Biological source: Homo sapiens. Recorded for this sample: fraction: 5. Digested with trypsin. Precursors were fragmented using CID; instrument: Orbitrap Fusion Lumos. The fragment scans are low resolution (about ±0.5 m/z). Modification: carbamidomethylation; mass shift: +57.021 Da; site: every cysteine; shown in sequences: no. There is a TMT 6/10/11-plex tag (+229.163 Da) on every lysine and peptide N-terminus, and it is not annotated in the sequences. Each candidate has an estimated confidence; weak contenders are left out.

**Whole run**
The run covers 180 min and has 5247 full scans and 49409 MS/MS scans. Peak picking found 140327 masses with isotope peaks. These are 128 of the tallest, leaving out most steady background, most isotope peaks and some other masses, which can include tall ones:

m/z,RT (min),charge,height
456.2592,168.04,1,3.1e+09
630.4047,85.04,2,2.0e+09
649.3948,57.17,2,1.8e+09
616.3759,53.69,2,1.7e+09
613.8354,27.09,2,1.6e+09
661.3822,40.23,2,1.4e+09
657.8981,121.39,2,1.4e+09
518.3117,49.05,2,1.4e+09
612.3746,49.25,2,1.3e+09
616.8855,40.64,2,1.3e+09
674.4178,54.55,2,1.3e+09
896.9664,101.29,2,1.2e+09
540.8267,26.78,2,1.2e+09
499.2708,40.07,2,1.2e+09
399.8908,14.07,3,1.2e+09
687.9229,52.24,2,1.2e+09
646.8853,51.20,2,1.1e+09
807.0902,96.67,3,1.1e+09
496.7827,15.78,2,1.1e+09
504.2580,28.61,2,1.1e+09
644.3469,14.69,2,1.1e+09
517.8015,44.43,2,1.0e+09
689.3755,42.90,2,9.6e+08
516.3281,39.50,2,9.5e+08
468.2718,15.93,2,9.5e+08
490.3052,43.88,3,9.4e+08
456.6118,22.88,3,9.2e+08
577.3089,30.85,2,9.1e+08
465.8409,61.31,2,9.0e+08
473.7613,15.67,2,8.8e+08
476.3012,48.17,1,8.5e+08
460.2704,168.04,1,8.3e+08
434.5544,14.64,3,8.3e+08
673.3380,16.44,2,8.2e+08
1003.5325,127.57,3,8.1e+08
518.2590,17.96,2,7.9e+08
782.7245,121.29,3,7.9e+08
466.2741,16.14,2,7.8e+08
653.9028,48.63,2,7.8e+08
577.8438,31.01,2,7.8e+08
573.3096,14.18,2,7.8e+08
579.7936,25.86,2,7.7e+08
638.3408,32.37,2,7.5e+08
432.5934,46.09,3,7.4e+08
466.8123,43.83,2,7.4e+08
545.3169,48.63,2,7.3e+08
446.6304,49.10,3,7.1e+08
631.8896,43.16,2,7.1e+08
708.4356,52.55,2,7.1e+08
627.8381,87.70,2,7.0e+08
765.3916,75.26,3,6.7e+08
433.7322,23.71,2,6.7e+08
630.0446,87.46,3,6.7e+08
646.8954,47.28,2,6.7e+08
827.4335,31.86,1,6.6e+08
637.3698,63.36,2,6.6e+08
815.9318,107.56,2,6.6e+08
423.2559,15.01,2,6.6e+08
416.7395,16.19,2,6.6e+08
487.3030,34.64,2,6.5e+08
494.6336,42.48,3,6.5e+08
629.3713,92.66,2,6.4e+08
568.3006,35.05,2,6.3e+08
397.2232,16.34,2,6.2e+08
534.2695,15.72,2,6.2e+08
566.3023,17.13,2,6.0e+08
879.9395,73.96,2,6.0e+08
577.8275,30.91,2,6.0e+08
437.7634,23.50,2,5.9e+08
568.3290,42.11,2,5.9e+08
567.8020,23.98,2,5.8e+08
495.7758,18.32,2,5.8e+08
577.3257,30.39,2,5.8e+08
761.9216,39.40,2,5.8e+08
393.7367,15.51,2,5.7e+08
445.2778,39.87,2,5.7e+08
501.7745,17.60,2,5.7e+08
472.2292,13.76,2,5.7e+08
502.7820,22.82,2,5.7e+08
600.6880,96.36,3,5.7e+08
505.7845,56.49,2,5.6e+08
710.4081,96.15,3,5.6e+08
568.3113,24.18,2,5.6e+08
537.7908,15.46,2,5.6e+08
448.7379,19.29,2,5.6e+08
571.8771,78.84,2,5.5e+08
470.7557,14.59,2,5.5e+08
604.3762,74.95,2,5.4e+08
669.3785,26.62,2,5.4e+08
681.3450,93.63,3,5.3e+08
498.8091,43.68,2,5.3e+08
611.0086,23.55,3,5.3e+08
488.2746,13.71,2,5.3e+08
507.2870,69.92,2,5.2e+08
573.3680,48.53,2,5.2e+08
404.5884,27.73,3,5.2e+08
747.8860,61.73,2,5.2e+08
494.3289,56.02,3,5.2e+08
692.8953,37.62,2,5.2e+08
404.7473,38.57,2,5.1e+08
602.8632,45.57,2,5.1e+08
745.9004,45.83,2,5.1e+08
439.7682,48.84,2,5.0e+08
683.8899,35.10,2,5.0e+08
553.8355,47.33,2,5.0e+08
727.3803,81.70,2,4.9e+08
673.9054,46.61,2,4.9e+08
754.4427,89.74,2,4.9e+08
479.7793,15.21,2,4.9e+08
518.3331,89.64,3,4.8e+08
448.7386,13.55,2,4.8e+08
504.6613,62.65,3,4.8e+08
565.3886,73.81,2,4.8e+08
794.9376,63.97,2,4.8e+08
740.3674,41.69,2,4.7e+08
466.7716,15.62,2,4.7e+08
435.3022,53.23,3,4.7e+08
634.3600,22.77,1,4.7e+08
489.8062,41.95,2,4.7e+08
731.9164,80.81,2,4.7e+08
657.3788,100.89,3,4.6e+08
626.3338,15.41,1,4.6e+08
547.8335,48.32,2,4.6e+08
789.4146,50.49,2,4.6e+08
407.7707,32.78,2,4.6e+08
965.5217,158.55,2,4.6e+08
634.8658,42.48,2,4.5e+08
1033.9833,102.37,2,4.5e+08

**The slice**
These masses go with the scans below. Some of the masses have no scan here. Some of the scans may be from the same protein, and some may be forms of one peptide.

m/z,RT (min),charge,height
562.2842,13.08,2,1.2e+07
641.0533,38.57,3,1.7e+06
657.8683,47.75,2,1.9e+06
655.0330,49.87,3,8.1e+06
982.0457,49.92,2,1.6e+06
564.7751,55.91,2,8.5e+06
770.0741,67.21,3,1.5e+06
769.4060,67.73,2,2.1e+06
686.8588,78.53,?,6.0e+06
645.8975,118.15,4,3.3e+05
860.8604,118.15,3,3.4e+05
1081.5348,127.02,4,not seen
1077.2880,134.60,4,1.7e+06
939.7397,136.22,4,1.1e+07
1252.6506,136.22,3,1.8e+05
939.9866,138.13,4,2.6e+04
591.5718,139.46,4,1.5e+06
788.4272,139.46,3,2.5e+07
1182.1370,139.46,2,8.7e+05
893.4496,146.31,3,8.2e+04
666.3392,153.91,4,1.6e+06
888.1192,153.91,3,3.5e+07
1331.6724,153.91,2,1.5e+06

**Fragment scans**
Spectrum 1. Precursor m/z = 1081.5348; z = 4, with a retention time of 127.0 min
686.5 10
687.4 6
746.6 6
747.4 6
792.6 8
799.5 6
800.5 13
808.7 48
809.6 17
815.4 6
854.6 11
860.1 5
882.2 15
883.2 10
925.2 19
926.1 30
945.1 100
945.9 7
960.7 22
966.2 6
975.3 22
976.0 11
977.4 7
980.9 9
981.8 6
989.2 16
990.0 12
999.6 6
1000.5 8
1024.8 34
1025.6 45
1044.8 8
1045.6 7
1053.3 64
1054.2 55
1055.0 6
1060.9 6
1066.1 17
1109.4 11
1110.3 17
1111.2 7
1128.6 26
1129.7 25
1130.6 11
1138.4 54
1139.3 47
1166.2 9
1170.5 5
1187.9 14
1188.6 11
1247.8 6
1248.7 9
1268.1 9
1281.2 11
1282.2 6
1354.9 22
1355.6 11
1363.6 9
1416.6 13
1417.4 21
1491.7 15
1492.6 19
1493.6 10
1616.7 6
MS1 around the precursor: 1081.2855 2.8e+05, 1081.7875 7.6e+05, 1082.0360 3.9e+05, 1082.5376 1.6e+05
Interpretation: QVINEGEEPENFFWVGIGAQKPYDDDAEYM[+15.9949]K as its M+1 isotope
Certainty: 40%
Alternatives: QVIN[+0.9840]EGEEPENFFWVGIGAQKPYDDDAEYM[+15.9949]K (confidence 25%); Q[+0.9840]VINEGEEPENFFWVGIGAQKPYDDDAEYM[+15.9949]K (confidence 10%); QVINEGEEPEN[+0.9840]FFWVGIGAQKPYDDDAEYM[+15.9949]K (confidence 10%)
From: Protein flightless-1 homolog (FLII, Q13045)
Interpreted peaks, assuming the first: {"686.5": "y(3)", "746.6": "y(10)^2", "808.7": "b(12)^2", "815.4": "y(4)", "925.2": "y(11)^2", "989.2": "y(12)^2", "999.6": "b(7)", "1024.8": "b(15)^2", "1053.3": "b(16)^2 or y(14)^2", "1109.4": "y(15)^2 or b(17)^2", "1128.6": "b(8)", "1138.4": "y(16)^2 or b(18)^2", "1187.9": "y(17)^2", "1416.6": "b(21)^2", "1491.7": "y(10)"}

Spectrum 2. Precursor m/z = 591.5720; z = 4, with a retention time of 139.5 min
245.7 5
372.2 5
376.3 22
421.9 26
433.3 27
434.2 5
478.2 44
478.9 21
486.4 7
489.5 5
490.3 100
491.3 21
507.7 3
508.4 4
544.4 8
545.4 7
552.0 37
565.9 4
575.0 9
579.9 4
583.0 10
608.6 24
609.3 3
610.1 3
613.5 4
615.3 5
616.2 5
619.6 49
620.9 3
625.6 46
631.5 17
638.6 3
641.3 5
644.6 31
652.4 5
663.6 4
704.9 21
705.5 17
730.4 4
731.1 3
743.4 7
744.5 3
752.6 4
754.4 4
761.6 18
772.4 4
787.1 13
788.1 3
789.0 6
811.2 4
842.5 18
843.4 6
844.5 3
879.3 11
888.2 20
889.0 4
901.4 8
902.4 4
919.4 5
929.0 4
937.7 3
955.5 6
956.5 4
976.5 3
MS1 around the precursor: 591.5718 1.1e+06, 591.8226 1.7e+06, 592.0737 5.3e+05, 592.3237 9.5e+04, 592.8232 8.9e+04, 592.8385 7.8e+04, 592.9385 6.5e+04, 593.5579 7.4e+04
Interpretation: ANAPCVIFIDELDSVGGK
Certainty: 99%
From: ATP-dependent zinc metalloprotease YME1L1 (YME1L1, Q96TA2)
Interpreted peaks: {"245.7": "y(3)^2", "376.3": "y(1)", "421.9": "b(6)^2", "433.3": "y(2)", "434.2": "y(2) M+1", "478.2": "b(7)^2", "486.4": "b(3)", "490.3": "y(3)", "491.3": "y(3) M+1", "552.0": "b(8)^2", "575.0": "y(9)^2", "608.6": "b(9)^2", "631.5": "y(10)^2", "704.9": "y(11)^2", "730.4": "b(11)^2", "743.4": "b(5)", "744.5": "b(5) M+1", "761.6": "y(12)^2", "787.1": "b(12)^2", "842.5": "b(6)", "843.4": "b(6) M+1", "888.2": "b(14)^2", "955.5": "b(7)", "956.5": "b(7) M+1"}

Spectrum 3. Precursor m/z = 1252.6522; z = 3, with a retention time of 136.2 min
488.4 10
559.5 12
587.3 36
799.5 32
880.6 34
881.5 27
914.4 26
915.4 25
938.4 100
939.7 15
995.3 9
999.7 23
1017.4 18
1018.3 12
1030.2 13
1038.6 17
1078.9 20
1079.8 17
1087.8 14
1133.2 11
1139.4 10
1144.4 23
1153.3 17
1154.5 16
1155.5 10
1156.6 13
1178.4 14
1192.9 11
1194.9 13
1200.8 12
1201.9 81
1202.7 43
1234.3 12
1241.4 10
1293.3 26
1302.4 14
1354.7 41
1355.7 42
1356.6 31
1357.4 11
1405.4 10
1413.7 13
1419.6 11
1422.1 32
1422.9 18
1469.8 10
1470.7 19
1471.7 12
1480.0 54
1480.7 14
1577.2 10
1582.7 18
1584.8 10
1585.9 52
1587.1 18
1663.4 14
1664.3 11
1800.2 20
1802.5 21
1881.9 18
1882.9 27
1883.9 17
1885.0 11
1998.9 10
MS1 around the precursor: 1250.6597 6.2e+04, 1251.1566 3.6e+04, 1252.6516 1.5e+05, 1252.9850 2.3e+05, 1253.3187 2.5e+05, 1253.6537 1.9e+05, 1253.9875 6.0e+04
Interpretation: NSGVPDDIFKLDDLSVLDLSHNQLTECPR
Certainty: 90%
From: Protein flightless-1 homolog (FLII, Q13045)
Interpreted peaks: {"587.3": "b(4)", "799.5": "b(6)", "880.6": "b(12)^2", "914.4": "b(7)", "938.4": "b(13)^2", "1017.4": "y(8)", "1018.3": "y(8) M+1", "1087.8": "b(16)^2", "1144.4": "b(17)^2", "1156.6": "b(9)-H2O", "1192.9": "b(18)-H2O^2", "1194.9": "b(28)^3", "1201.9": "b(18)^2", "1241.4": "y(10)", "1354.7": "y(11)", "1355.7": "y(11) M+1", "1422.1": "y(22)^2", "1469.8": "y(12)", "1582.7": "y(13)", "1881.9": "y(16)"}

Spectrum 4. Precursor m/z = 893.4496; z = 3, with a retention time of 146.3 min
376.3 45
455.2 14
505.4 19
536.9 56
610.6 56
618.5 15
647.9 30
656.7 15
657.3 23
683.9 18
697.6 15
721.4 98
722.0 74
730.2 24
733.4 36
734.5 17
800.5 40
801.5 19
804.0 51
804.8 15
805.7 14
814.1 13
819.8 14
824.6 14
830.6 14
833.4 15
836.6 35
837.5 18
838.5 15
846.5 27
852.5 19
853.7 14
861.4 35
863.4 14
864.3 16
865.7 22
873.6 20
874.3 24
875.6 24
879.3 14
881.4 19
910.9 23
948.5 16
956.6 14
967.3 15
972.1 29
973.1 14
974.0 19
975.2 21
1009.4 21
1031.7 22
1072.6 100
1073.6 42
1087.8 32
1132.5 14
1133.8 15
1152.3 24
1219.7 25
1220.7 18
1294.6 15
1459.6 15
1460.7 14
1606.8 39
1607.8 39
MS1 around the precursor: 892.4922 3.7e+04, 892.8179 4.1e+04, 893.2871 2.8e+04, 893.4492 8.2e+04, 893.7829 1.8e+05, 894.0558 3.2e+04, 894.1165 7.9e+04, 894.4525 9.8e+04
Interpretation: IM[+15.9949]QDFESDTFFPEIDLEK
Certainty: 99%
From: Dihydrofolate reductase (DHFR, P00374)
Interpreted peaks: {"376.3": "y(1)", "505.4": "y(2)", "536.9": "y(7)^2", "610.6": "y(8)^2", "618.5": "y(3)", "647.9": "b(9)-H2O^2", "656.7": "b(9)^2", "683.9": "y(9)^2", "721.4": "b(10)-H2O^2", "730.2": "b(10)^2", "733.4": "y(4) or b(4)", "804.0": "b(11)^2", "846.5": "y(5)", "852.5": "b(12)^2 or a(5)", "863.4": "b(5)-NH3", "1009.4": "b(6)", "1072.6": "y(7)", "1073.6": "y(7) M+1", "1087.8": "b(16)^2", "1152.3": "b(17)^2", "1219.7": "y(8)", "1220.7": "y(8) M+1", "1294.6": "b(9)-H2O", "1459.6": "b(10)", "1460.7": "b(10) M+1", "1606.8": "b(11)", "1607.8": "b(11) M+1"}

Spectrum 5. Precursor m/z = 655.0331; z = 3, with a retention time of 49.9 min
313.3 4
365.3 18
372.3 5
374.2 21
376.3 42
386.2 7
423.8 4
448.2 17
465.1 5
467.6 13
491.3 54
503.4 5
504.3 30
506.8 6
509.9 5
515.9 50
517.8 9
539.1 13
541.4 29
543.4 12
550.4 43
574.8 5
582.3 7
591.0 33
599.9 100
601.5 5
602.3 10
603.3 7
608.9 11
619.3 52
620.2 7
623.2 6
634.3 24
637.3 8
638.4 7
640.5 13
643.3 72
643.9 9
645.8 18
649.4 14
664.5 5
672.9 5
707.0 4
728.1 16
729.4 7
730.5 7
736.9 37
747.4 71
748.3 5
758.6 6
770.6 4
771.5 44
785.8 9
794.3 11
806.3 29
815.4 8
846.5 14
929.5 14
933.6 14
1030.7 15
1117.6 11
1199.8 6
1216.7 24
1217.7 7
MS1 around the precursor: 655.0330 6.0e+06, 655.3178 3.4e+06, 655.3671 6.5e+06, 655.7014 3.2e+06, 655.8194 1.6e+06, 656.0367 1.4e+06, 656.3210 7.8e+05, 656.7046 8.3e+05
Interpretation: LTVSQGNTSVQQDK
Certainty: 99%
From: Kinesin-like protein KIF21A (KIF21A, Q7Z4S6)
Interpreted peaks: {"374.2": "y(4)^2", "376.3": "y(1)", "423.8": "y(5)^2", "491.3": "y(2)", "506.8": "b(8)-H2O^2", "515.9": "b(8)^2", "517.8": "y(7)^2", "543.4": "b(3)", "550.4": "b(9)-H2O^2", "574.8": "y(8)^2", "599.9": "b(10)-H2O^2", "608.9": "b(10)^2", "619.3": "y(3)", "620.2": "y(3) M+1", "649.4": "precursor-H2O^3", "672.9": "b(11)^2", "728.1": "b(12)-H2O^2", "729.4": "y(4)-H2O", "736.9": "b(12)^2", "747.4": "y(4)", "748.3": "y(4) M+1", "758.6": "b(5)", "794.3": "b(13)^2", "815.4": "b(6)", "846.5": "y(5)", "929.5": "b(7)", "933.6": "y(6)", "1030.7": "b(8)", "1117.6": "b(9)", "1216.7": "b(10)", "1217.7": "b(10) M+1"}

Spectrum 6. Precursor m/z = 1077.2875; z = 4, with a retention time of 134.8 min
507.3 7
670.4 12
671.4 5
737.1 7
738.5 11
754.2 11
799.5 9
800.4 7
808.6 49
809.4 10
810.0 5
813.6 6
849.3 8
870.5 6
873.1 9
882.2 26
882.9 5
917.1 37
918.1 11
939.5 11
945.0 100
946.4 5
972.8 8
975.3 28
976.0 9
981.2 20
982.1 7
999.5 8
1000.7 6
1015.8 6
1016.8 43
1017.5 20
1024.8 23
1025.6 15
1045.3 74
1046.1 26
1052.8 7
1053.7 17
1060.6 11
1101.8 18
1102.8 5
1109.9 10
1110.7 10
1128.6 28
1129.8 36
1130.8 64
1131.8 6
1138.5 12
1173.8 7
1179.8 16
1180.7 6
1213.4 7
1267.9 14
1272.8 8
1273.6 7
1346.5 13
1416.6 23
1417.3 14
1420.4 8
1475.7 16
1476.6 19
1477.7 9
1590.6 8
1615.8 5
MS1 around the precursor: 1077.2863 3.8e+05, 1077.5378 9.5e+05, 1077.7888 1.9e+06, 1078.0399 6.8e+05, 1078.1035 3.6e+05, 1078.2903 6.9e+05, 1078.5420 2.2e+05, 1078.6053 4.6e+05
Interpretation: QVINEGEEPENFFWVGIGAQKPYDDDAEYMK
Certainty: 99%
From: Protein flightless-1 homolog (FLII, Q13045)
Interpreted peaks: {"507.3": "y(2)", "670.4": "y(3)", "671.4": "y(3) M+1", "738.5": "y(10)^2", "799.5": "y(4)", "808.6": "b(12)^2", "813.6": "b(5)", "917.1": "y(11)^2", "981.2": "y(12)^2", "999.5": "b(7)", "1000.7": "b(7) M+1", "1016.8": "y(13)^2", "1024.8": "b(15)^2", "1045.3": "y(14)^2", "1101.8": "y(15)^2", "1109.9": "b(17)^2", "1110.7": "b(8)-H2O", "1128.6": "b(8)", "1138.5": "b(18)^2", "1173.8": "b(19)^2", "1179.8": "y(17)^2", "1272.8": "y(18)^2", "1346.5": "y(19)^2", "1416.6": "b(21)^2", "1475.7": "y(10)", "1476.6": "y(21)^2", "1615.8": "b(12)"}

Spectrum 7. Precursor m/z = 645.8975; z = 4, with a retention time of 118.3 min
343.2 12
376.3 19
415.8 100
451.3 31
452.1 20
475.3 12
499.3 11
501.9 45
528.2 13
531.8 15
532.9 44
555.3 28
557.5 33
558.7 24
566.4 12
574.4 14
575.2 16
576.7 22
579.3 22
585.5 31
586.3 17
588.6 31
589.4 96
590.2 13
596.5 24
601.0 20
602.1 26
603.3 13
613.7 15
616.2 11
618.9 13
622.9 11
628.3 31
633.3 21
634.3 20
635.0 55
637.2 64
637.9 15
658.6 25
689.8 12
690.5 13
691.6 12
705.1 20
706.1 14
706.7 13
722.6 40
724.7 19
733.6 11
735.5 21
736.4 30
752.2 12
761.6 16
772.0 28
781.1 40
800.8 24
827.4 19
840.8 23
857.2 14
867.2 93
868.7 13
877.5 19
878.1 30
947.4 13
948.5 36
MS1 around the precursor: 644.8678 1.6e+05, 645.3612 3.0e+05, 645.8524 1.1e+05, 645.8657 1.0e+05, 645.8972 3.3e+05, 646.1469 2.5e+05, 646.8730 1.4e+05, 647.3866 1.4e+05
Interpretation: GNAGGIQPDLLISLTAPKK
Certainty: 99%
From: NAD(P)H-hydrate epimerase (NAXE, Q8NCW5)
Interpreted peaks: {"376.3": "y(1)", "415.8": "y(3)^2", "451.3": "y(4)^2", "501.9": "y(5)^2", "576.7": "b(10)^2", "585.5": "y(12)^3", "628.3": "y(13)^3", "633.3": "b(11)^2", "733.6": "y(2) or b(13)^2", "781.1": "b(14)-H2O^2", "827.4": "b(7)", "840.8": "b(15)^2", "867.2": "b(16)-H2O^2", "877.5": "y(12)^2"}

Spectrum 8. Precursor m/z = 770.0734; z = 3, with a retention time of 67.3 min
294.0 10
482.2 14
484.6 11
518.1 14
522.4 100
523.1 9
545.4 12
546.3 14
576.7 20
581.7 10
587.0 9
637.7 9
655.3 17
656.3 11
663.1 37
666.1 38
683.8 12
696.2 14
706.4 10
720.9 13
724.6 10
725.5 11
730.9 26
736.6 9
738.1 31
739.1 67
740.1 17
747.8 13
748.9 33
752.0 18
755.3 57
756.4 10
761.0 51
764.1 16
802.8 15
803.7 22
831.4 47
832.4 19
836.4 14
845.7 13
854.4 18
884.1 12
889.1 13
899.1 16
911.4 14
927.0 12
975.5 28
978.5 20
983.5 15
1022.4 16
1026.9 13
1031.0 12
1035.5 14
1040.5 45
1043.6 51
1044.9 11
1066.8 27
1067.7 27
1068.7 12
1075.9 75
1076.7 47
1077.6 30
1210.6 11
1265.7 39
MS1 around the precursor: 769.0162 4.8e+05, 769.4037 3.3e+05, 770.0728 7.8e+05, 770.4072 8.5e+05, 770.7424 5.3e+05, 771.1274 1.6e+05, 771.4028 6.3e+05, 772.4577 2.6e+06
Interpretation: ELETEFGTEPGKEVER
Certainty: 99%
From: Coiled-coil and C2 domain-containing protein 2A (CC2D2A, Q9P2K1)
Interpreted peaks: {"522.4": "y(7)^2", "587.0": "y(8)^2", "637.7": "y(9)^2", "666.1": "y(10)^2", "739.1": "y(11)^2", "764.1": "precursor-H2O^3", "831.4": "b(5)", "832.4": "b(5) M+1", "854.4": "y(13)^2", "889.1": "b(12)^2", "975.5": "y(15)^2", "978.5": "b(6)", "1035.5": "b(7)", "1043.6": "y(7)", "1067.7": "b(15)^2", "1265.7": "b(9)"}

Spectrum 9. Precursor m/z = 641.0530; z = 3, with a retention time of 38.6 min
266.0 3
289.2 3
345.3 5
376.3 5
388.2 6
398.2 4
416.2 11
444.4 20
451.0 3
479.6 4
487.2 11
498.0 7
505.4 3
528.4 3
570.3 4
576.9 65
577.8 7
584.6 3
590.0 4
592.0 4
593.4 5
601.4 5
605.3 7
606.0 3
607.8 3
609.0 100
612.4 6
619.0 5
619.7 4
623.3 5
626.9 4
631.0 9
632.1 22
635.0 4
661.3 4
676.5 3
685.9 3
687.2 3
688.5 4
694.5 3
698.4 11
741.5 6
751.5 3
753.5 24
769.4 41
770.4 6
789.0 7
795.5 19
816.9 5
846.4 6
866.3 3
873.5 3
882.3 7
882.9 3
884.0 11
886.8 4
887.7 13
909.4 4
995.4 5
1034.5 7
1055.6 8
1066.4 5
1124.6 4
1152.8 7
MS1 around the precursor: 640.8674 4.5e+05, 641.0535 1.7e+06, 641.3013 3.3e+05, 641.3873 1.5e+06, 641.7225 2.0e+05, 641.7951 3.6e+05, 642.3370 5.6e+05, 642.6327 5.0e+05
Interpretation: DAPGAGAPPAPGKK
Certainty: 99%
From: Serine/threonine-protein phosphatase 6 regulatory subunit 2 (PPP6R2, O75170)
Interpreted peaks: {"345.3": "b(1)", "376.3": "y(1)", "398.2": "b(2)-H2O", "416.2": "b(2)", "444.4": "y(4)^2", "528.4": "y(6)^2", "570.3": "b(4)", "576.9": "y(7)^2", "612.4": "y(8)^2", "632.1": "y(9)-H2O^2", "676.5": "y(10)^2", "698.4": "b(6)", "753.5": "y(12)^2", "769.4": "b(7)", "770.4": "b(7) M+1", "789.0": "y(13)^2", "887.7": "y(4)", "1034.5": "b(10)", "1055.6": "y(6)", "1152.8": "y(7)"}

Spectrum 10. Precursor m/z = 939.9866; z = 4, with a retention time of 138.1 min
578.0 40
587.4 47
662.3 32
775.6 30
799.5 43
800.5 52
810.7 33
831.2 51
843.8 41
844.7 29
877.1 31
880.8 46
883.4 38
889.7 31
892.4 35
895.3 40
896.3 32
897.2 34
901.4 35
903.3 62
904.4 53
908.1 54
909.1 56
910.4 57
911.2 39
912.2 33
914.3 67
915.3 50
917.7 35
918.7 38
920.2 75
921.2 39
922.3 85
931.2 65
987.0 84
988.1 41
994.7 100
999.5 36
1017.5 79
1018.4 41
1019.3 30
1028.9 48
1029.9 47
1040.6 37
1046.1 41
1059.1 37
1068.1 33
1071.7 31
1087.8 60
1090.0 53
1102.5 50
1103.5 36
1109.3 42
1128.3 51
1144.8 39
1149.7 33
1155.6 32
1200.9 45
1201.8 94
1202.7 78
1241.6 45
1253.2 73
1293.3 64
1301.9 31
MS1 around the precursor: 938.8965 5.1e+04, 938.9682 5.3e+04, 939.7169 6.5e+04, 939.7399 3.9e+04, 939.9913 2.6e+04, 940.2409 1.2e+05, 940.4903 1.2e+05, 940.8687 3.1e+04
Interpretation: NSGVPDDIFKLDDLSVLDLSHNQLTECPR as its M+1 isotope
Certainty: 55%
Alternatives: NSGVPDDIFKLDDLSVLDLSHN[+0.9840]QLTECPR (confidence 25%); NSGVPDDIFKLDDLSVLDLSHNQ[+0.9840]LTECPR (confidence 5%)
From: Protein flightless-1 homolog (FLII, Q13045)
Interpreted peaks, assuming the first: {"587.4": "b(4)", "662.3": "y(5)", "775.6": "y(6)", "799.5": "b(6)", "903.3": "y(7)", "994.7": "b(14)^2 or b(23)^3", "1017.5": "y(8)", "1018.4": "y(8) M+1", "1087.8": "b(16)^2", "1201.8": "b(18)^2", "1241.6": "y(10)", "1301.9": "b(20)^2"}

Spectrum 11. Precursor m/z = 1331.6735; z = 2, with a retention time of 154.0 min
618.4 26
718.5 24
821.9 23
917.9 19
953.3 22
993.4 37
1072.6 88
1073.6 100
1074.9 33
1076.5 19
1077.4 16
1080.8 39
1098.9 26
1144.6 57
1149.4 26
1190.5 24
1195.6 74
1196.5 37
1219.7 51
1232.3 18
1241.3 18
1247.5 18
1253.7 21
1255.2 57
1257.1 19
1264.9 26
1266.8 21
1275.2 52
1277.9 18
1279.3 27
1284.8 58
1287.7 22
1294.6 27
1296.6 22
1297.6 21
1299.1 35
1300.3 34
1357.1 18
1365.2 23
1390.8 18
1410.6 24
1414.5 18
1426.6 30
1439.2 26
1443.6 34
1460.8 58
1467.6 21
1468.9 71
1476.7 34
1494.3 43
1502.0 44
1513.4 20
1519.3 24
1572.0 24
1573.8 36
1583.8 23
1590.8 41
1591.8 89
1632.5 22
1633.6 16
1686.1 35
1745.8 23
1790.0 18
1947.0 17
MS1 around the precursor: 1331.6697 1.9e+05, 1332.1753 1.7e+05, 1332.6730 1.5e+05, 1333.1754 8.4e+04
Compared with scan 4, this peptide measures about 15.99 Da lighter. Shared peaks include that scan's y(3), y(7) and y(8). Shifted by that mass: scan 4's b(6) to 993.4, b(10) to 1443.6, b(11) to 1590.8.
Interpretation: IMQDFESDTFFPEIDLEK
Certainty: 90%
From: Dihydrofolate reductase (DHFR, P00374)
Interpreted peaks: {"618.4": "y(3)", "993.4": "b(6)", "1072.6": "y(7)", "1195.6": "b(8)", "1196.5": "b(8) M+1", "1219.7": "y(8)", "1296.6": "b(9)", "1297.6": "b(9) M+1", "1426.6": "b(10)-NH3", "1443.6": "b(10)", "1467.6": "y(10)", "1590.8": "b(11)"}

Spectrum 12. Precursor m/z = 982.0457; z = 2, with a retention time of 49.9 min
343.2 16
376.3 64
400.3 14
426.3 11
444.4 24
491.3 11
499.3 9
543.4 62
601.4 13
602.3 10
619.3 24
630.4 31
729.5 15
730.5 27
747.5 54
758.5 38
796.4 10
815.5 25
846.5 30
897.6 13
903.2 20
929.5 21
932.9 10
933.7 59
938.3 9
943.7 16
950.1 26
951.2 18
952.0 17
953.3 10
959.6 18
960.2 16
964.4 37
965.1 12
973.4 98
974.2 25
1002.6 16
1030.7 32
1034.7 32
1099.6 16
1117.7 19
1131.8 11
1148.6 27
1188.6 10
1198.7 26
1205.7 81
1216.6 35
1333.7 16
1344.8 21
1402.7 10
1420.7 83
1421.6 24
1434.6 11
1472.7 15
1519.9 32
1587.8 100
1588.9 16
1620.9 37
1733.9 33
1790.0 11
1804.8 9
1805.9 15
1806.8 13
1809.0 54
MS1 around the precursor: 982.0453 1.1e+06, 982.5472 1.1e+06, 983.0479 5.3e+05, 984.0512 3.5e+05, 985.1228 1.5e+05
Same neutral mass as scan 5, in a different charge state and at about the same time. Shared peaks include that scan's b(9), b(10), y(1), y(2), y(3), y(4), y(5) and y(6).
Interpretation: LTVSQGNTSVQQDK
Certainty: 99%
From: Kinesin-like protein KIF21A (KIF21A, Q7Z4S6)
Interpreted peaks: {"343.2": "b(1)", "376.3": "y(1)", "426.3": "b(2)-H2O", "444.4": "b(2)", "491.3": "y(2)", "543.4": "b(3)", "601.4": "y(3)-H2O", "619.3": "y(3)", "630.4": "b(4)", "729.5": "y(4)-H2O", "730.5": "a(5) or y(4)-NH3", "747.5": "y(4)", "758.5": "b(5)", "815.5": "b(6)", "846.5": "y(5)", "929.5": "b(7)", "933.7": "y(6)", "973.4": "precursor-H2O^2", "1002.6": "a(8)", "1030.7": "b(8)", "1034.7": "y(7)", "1099.6": "b(9)-H2O", "1117.7": "b(9)", "1148.6": "y(8)", "1198.7": "b(10)-H2O", "1205.7": "y(9)", "1216.6": "b(10)", "1333.7": "y(10)", "1344.8": "b(11)", "1402.7": "y(11)-H2O", "1420.7": "y(11)", "1421.6": "y(11) M+1", "1472.7": "b(12)", "1519.9": "y(12)", "1587.8": "b(13)", "1588.9": "b(13) M+1", "1620.9": "y(13)"}

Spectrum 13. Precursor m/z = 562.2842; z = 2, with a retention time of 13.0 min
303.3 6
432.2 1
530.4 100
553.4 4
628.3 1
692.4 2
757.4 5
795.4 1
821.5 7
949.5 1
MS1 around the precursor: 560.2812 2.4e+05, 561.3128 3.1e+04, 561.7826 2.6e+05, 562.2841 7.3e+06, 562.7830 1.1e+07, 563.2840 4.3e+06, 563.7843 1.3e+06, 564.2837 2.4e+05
Interpretation: VSM[+15.9949]EEQR
Certainty: 90%
From: 26S proteasome non-ATPase regulatory subunit 4 (PSMD4, P55036)
Interpreted peaks: {"303.3": "y(2)", "432.2": "y(3)", "553.4": "precursor-H2O^2", "692.4": "b(4)", "795.4": "y(6)", "821.5": "b(5)", "949.5": "b(6)"}

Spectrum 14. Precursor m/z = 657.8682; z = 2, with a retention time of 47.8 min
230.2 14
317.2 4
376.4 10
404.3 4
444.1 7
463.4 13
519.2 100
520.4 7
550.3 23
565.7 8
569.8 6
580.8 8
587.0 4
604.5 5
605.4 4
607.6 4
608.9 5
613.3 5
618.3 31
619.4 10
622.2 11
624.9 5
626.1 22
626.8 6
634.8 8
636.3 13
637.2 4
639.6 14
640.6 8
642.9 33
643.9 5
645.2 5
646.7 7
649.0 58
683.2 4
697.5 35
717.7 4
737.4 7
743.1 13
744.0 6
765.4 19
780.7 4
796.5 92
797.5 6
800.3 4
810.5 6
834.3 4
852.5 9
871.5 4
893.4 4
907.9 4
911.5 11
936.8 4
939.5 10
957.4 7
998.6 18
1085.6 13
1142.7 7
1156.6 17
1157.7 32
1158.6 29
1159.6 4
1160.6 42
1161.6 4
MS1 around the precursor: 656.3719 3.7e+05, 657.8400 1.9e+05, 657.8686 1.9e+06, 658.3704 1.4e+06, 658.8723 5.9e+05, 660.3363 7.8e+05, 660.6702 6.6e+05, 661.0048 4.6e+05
Interpretation: SSDVFSSK
Certainty: 99%
From: Ras association domain-containing protein 6 (RASSF6, Q6ZTQ3)
Interpreted peaks: {"317.2": "b(1)", "376.4": "y(1)", "404.3": "b(2)", "463.4": "y(2)", "519.2": "b(3)", "520.4": "b(3) M+1", "550.3": "y(3)", "618.3": "b(4)", "619.4": "b(4) M+1", "649.0": "precursor-H2O^2", "697.5": "y(4)", "737.4": "a(5)", "765.4": "b(5)", "796.5": "y(5)", "797.5": "y(5) M+1", "834.3": "b(6)-H2O", "852.5": "b(6)", "893.4": "y(6)-H2O", "911.5": "y(6)", "939.5": "b(7)", "998.6": "y(7)"}

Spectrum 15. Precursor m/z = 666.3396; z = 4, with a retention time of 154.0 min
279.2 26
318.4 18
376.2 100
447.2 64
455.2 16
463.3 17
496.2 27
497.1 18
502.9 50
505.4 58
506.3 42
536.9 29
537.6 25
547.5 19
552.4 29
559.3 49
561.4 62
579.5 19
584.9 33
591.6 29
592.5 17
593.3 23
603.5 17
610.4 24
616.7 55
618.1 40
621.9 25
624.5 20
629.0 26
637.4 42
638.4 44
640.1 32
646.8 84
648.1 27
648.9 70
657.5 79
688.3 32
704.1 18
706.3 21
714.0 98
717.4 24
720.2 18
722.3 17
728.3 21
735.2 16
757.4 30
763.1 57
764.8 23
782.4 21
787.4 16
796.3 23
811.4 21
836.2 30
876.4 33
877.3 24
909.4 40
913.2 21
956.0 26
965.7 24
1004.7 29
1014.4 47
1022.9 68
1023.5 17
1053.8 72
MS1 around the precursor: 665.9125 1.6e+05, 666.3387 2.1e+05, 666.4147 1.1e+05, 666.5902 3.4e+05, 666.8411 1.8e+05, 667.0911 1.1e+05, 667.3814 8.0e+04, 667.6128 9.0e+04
Compared with scan 4, this peptide measures about 16.00 Da lighter. Shared peaks include that scan's y(1), y(2), y(7)^2 and y(8)^2. Shifted by that mass, divided by the ion's charge: scan 4's b(9)^2 to 648.9, b(10)^2 to 722.3, b(11)^2 to 796.3.
Interpretation: IMQDFESDTFFPEIDLEK
Certainty: 90%
From: Dihydrofolate reductase (DHFR, P00374)
Interpreted peaks: {"376.2": "y(1)", "505.4": "y(2)", "536.9": "y(7)^2", "610.4": "y(8)^2", "648.9": "b(9)^2", "717.4": "b(4)", "722.3": "b(10)^2", "796.3": "b(11)^2", "909.4": "b(13)^2", "965.7": "b(14)^2", "1022.9": "b(15)^2"}

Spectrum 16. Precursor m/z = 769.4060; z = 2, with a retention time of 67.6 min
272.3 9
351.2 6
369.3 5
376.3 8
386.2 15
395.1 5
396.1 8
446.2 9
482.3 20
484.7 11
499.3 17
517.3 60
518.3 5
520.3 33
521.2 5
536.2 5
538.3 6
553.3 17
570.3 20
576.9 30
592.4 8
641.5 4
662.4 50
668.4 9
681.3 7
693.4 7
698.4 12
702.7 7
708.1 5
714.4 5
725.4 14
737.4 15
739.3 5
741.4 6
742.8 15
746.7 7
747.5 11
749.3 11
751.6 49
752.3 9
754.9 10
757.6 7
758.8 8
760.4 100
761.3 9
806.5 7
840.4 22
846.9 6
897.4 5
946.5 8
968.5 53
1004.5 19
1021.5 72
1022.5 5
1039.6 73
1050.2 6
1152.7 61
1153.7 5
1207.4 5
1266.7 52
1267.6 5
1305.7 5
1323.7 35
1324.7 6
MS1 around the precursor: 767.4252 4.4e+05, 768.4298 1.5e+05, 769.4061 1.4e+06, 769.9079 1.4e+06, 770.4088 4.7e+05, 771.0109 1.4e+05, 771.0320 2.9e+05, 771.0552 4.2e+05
Interpretation: TDAPPEGAALNGPV
Certainty: 99%
From: Serine/threonine-protein phosphatase 6 regulatory subunit 2 (PPP6R2, O75170)
Interpreted peaks: {"272.3": "y(3)", "369.3": "y(4)-NH3", "386.2": "y(4)", "446.2": "b(2)", "482.3": "y(5)-NH3", "499.3": "y(5) or b(3)-H2O", "517.3": "b(3)", "518.3": "b(3) M+1", "553.3": "y(6)-NH3", "570.3": "y(6)", "641.5": "y(7)", "681.3": "y(8)-NH3", "693.4": "b(5)-H2O", "698.4": "y(8)", "760.4": "precursor-H2O^2", "840.4": "b(6)", "897.4": "b(7)", "968.5": "b(8)", "1004.5": "y(11)-NH3", "1021.5": "y(11)", "1039.6": "b(9)", "1152.7": "b(10)", "1153.7": "b(10) M+1", "1266.7": "b(11)", "1267.6": "b(11) M+1", "1305.7": "b(12)-H2O", "1323.7": "b(12)", "1324.7": "b(12) M+1"}

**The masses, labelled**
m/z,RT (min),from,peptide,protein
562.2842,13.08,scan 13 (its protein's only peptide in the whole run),VSM[+15.9949]EEQR,PSMD4 (rests on one peptide)
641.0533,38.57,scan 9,DAPGAGAPPAPGKK,PPP6R2
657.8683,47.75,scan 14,SSDVFSSK,RASSF6
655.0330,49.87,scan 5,LTVSQGNTSVQQDK,KIF21A
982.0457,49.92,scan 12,LTVSQGNTSVQQDK,KIF21A
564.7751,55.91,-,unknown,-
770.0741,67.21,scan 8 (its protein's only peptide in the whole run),ELETEFGTEPGKEVER,CC2D2A (rests on one peptide)
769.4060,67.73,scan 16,TDAPPEGAALNGPV,PPP6R2
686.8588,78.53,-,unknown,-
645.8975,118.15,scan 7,GNAGGIQPDLLISLTAPKK,NAXE
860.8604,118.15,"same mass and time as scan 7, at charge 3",GNAGGIQPDLLISLTAPKK,NAXE
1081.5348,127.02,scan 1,QVINEGEEPENFFWVGIGAQKPYDDDAEYM[+15.9949]K as its M+1 isotope (modification uncertain),FLII
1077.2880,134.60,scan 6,QVINEGEEPENFFWVGIGAQKPYDDDAEYMK,FLII
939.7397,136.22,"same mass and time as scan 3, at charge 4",NSGVPDDIFKLDDLSVLDLSHNQLTECPR,FLII
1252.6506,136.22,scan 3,NSGVPDDIFKLDDLSVLDLSHNQLTECPR,FLII
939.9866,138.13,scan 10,NSGVPDDIFKLDDLSVLDLSHNQLTECPR as its M+1 isotope (modification uncertain),FLII
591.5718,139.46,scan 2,ANAPCVIFIDELDSVGGK,YME1L1
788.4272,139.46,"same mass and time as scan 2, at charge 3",ANAPCVIFIDELDSVGGK,YME1L1
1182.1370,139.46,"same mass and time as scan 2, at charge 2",ANAPCVIFIDELDSVGGK,YME1L1
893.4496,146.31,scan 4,IM[+15.9949]QDFESDTFFPEIDLEK,DHFR
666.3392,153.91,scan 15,IMQDFESDTFFPEIDLEK,DHFR
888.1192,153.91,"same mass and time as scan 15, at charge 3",IMQDFESDTFFPEIDLEK,DHFR
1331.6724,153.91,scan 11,IMQDFESDTFFPEIDLEK,DHFR

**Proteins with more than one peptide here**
- Scans 1, 3, 6 and 10: 2 peptides of Protein flightless-1 homolog (FLII, Q13045). These scans cover residues 93-121 and 1132-1162 of its 1269 residues.
- Scans 9 and 16: 2 peptides of Serine/threonine-protein phosphatase 6 regulatory subunit 2 (PPP6R2, O75170). These scans cover residues 686-699 and 953-966 of its 966 residues.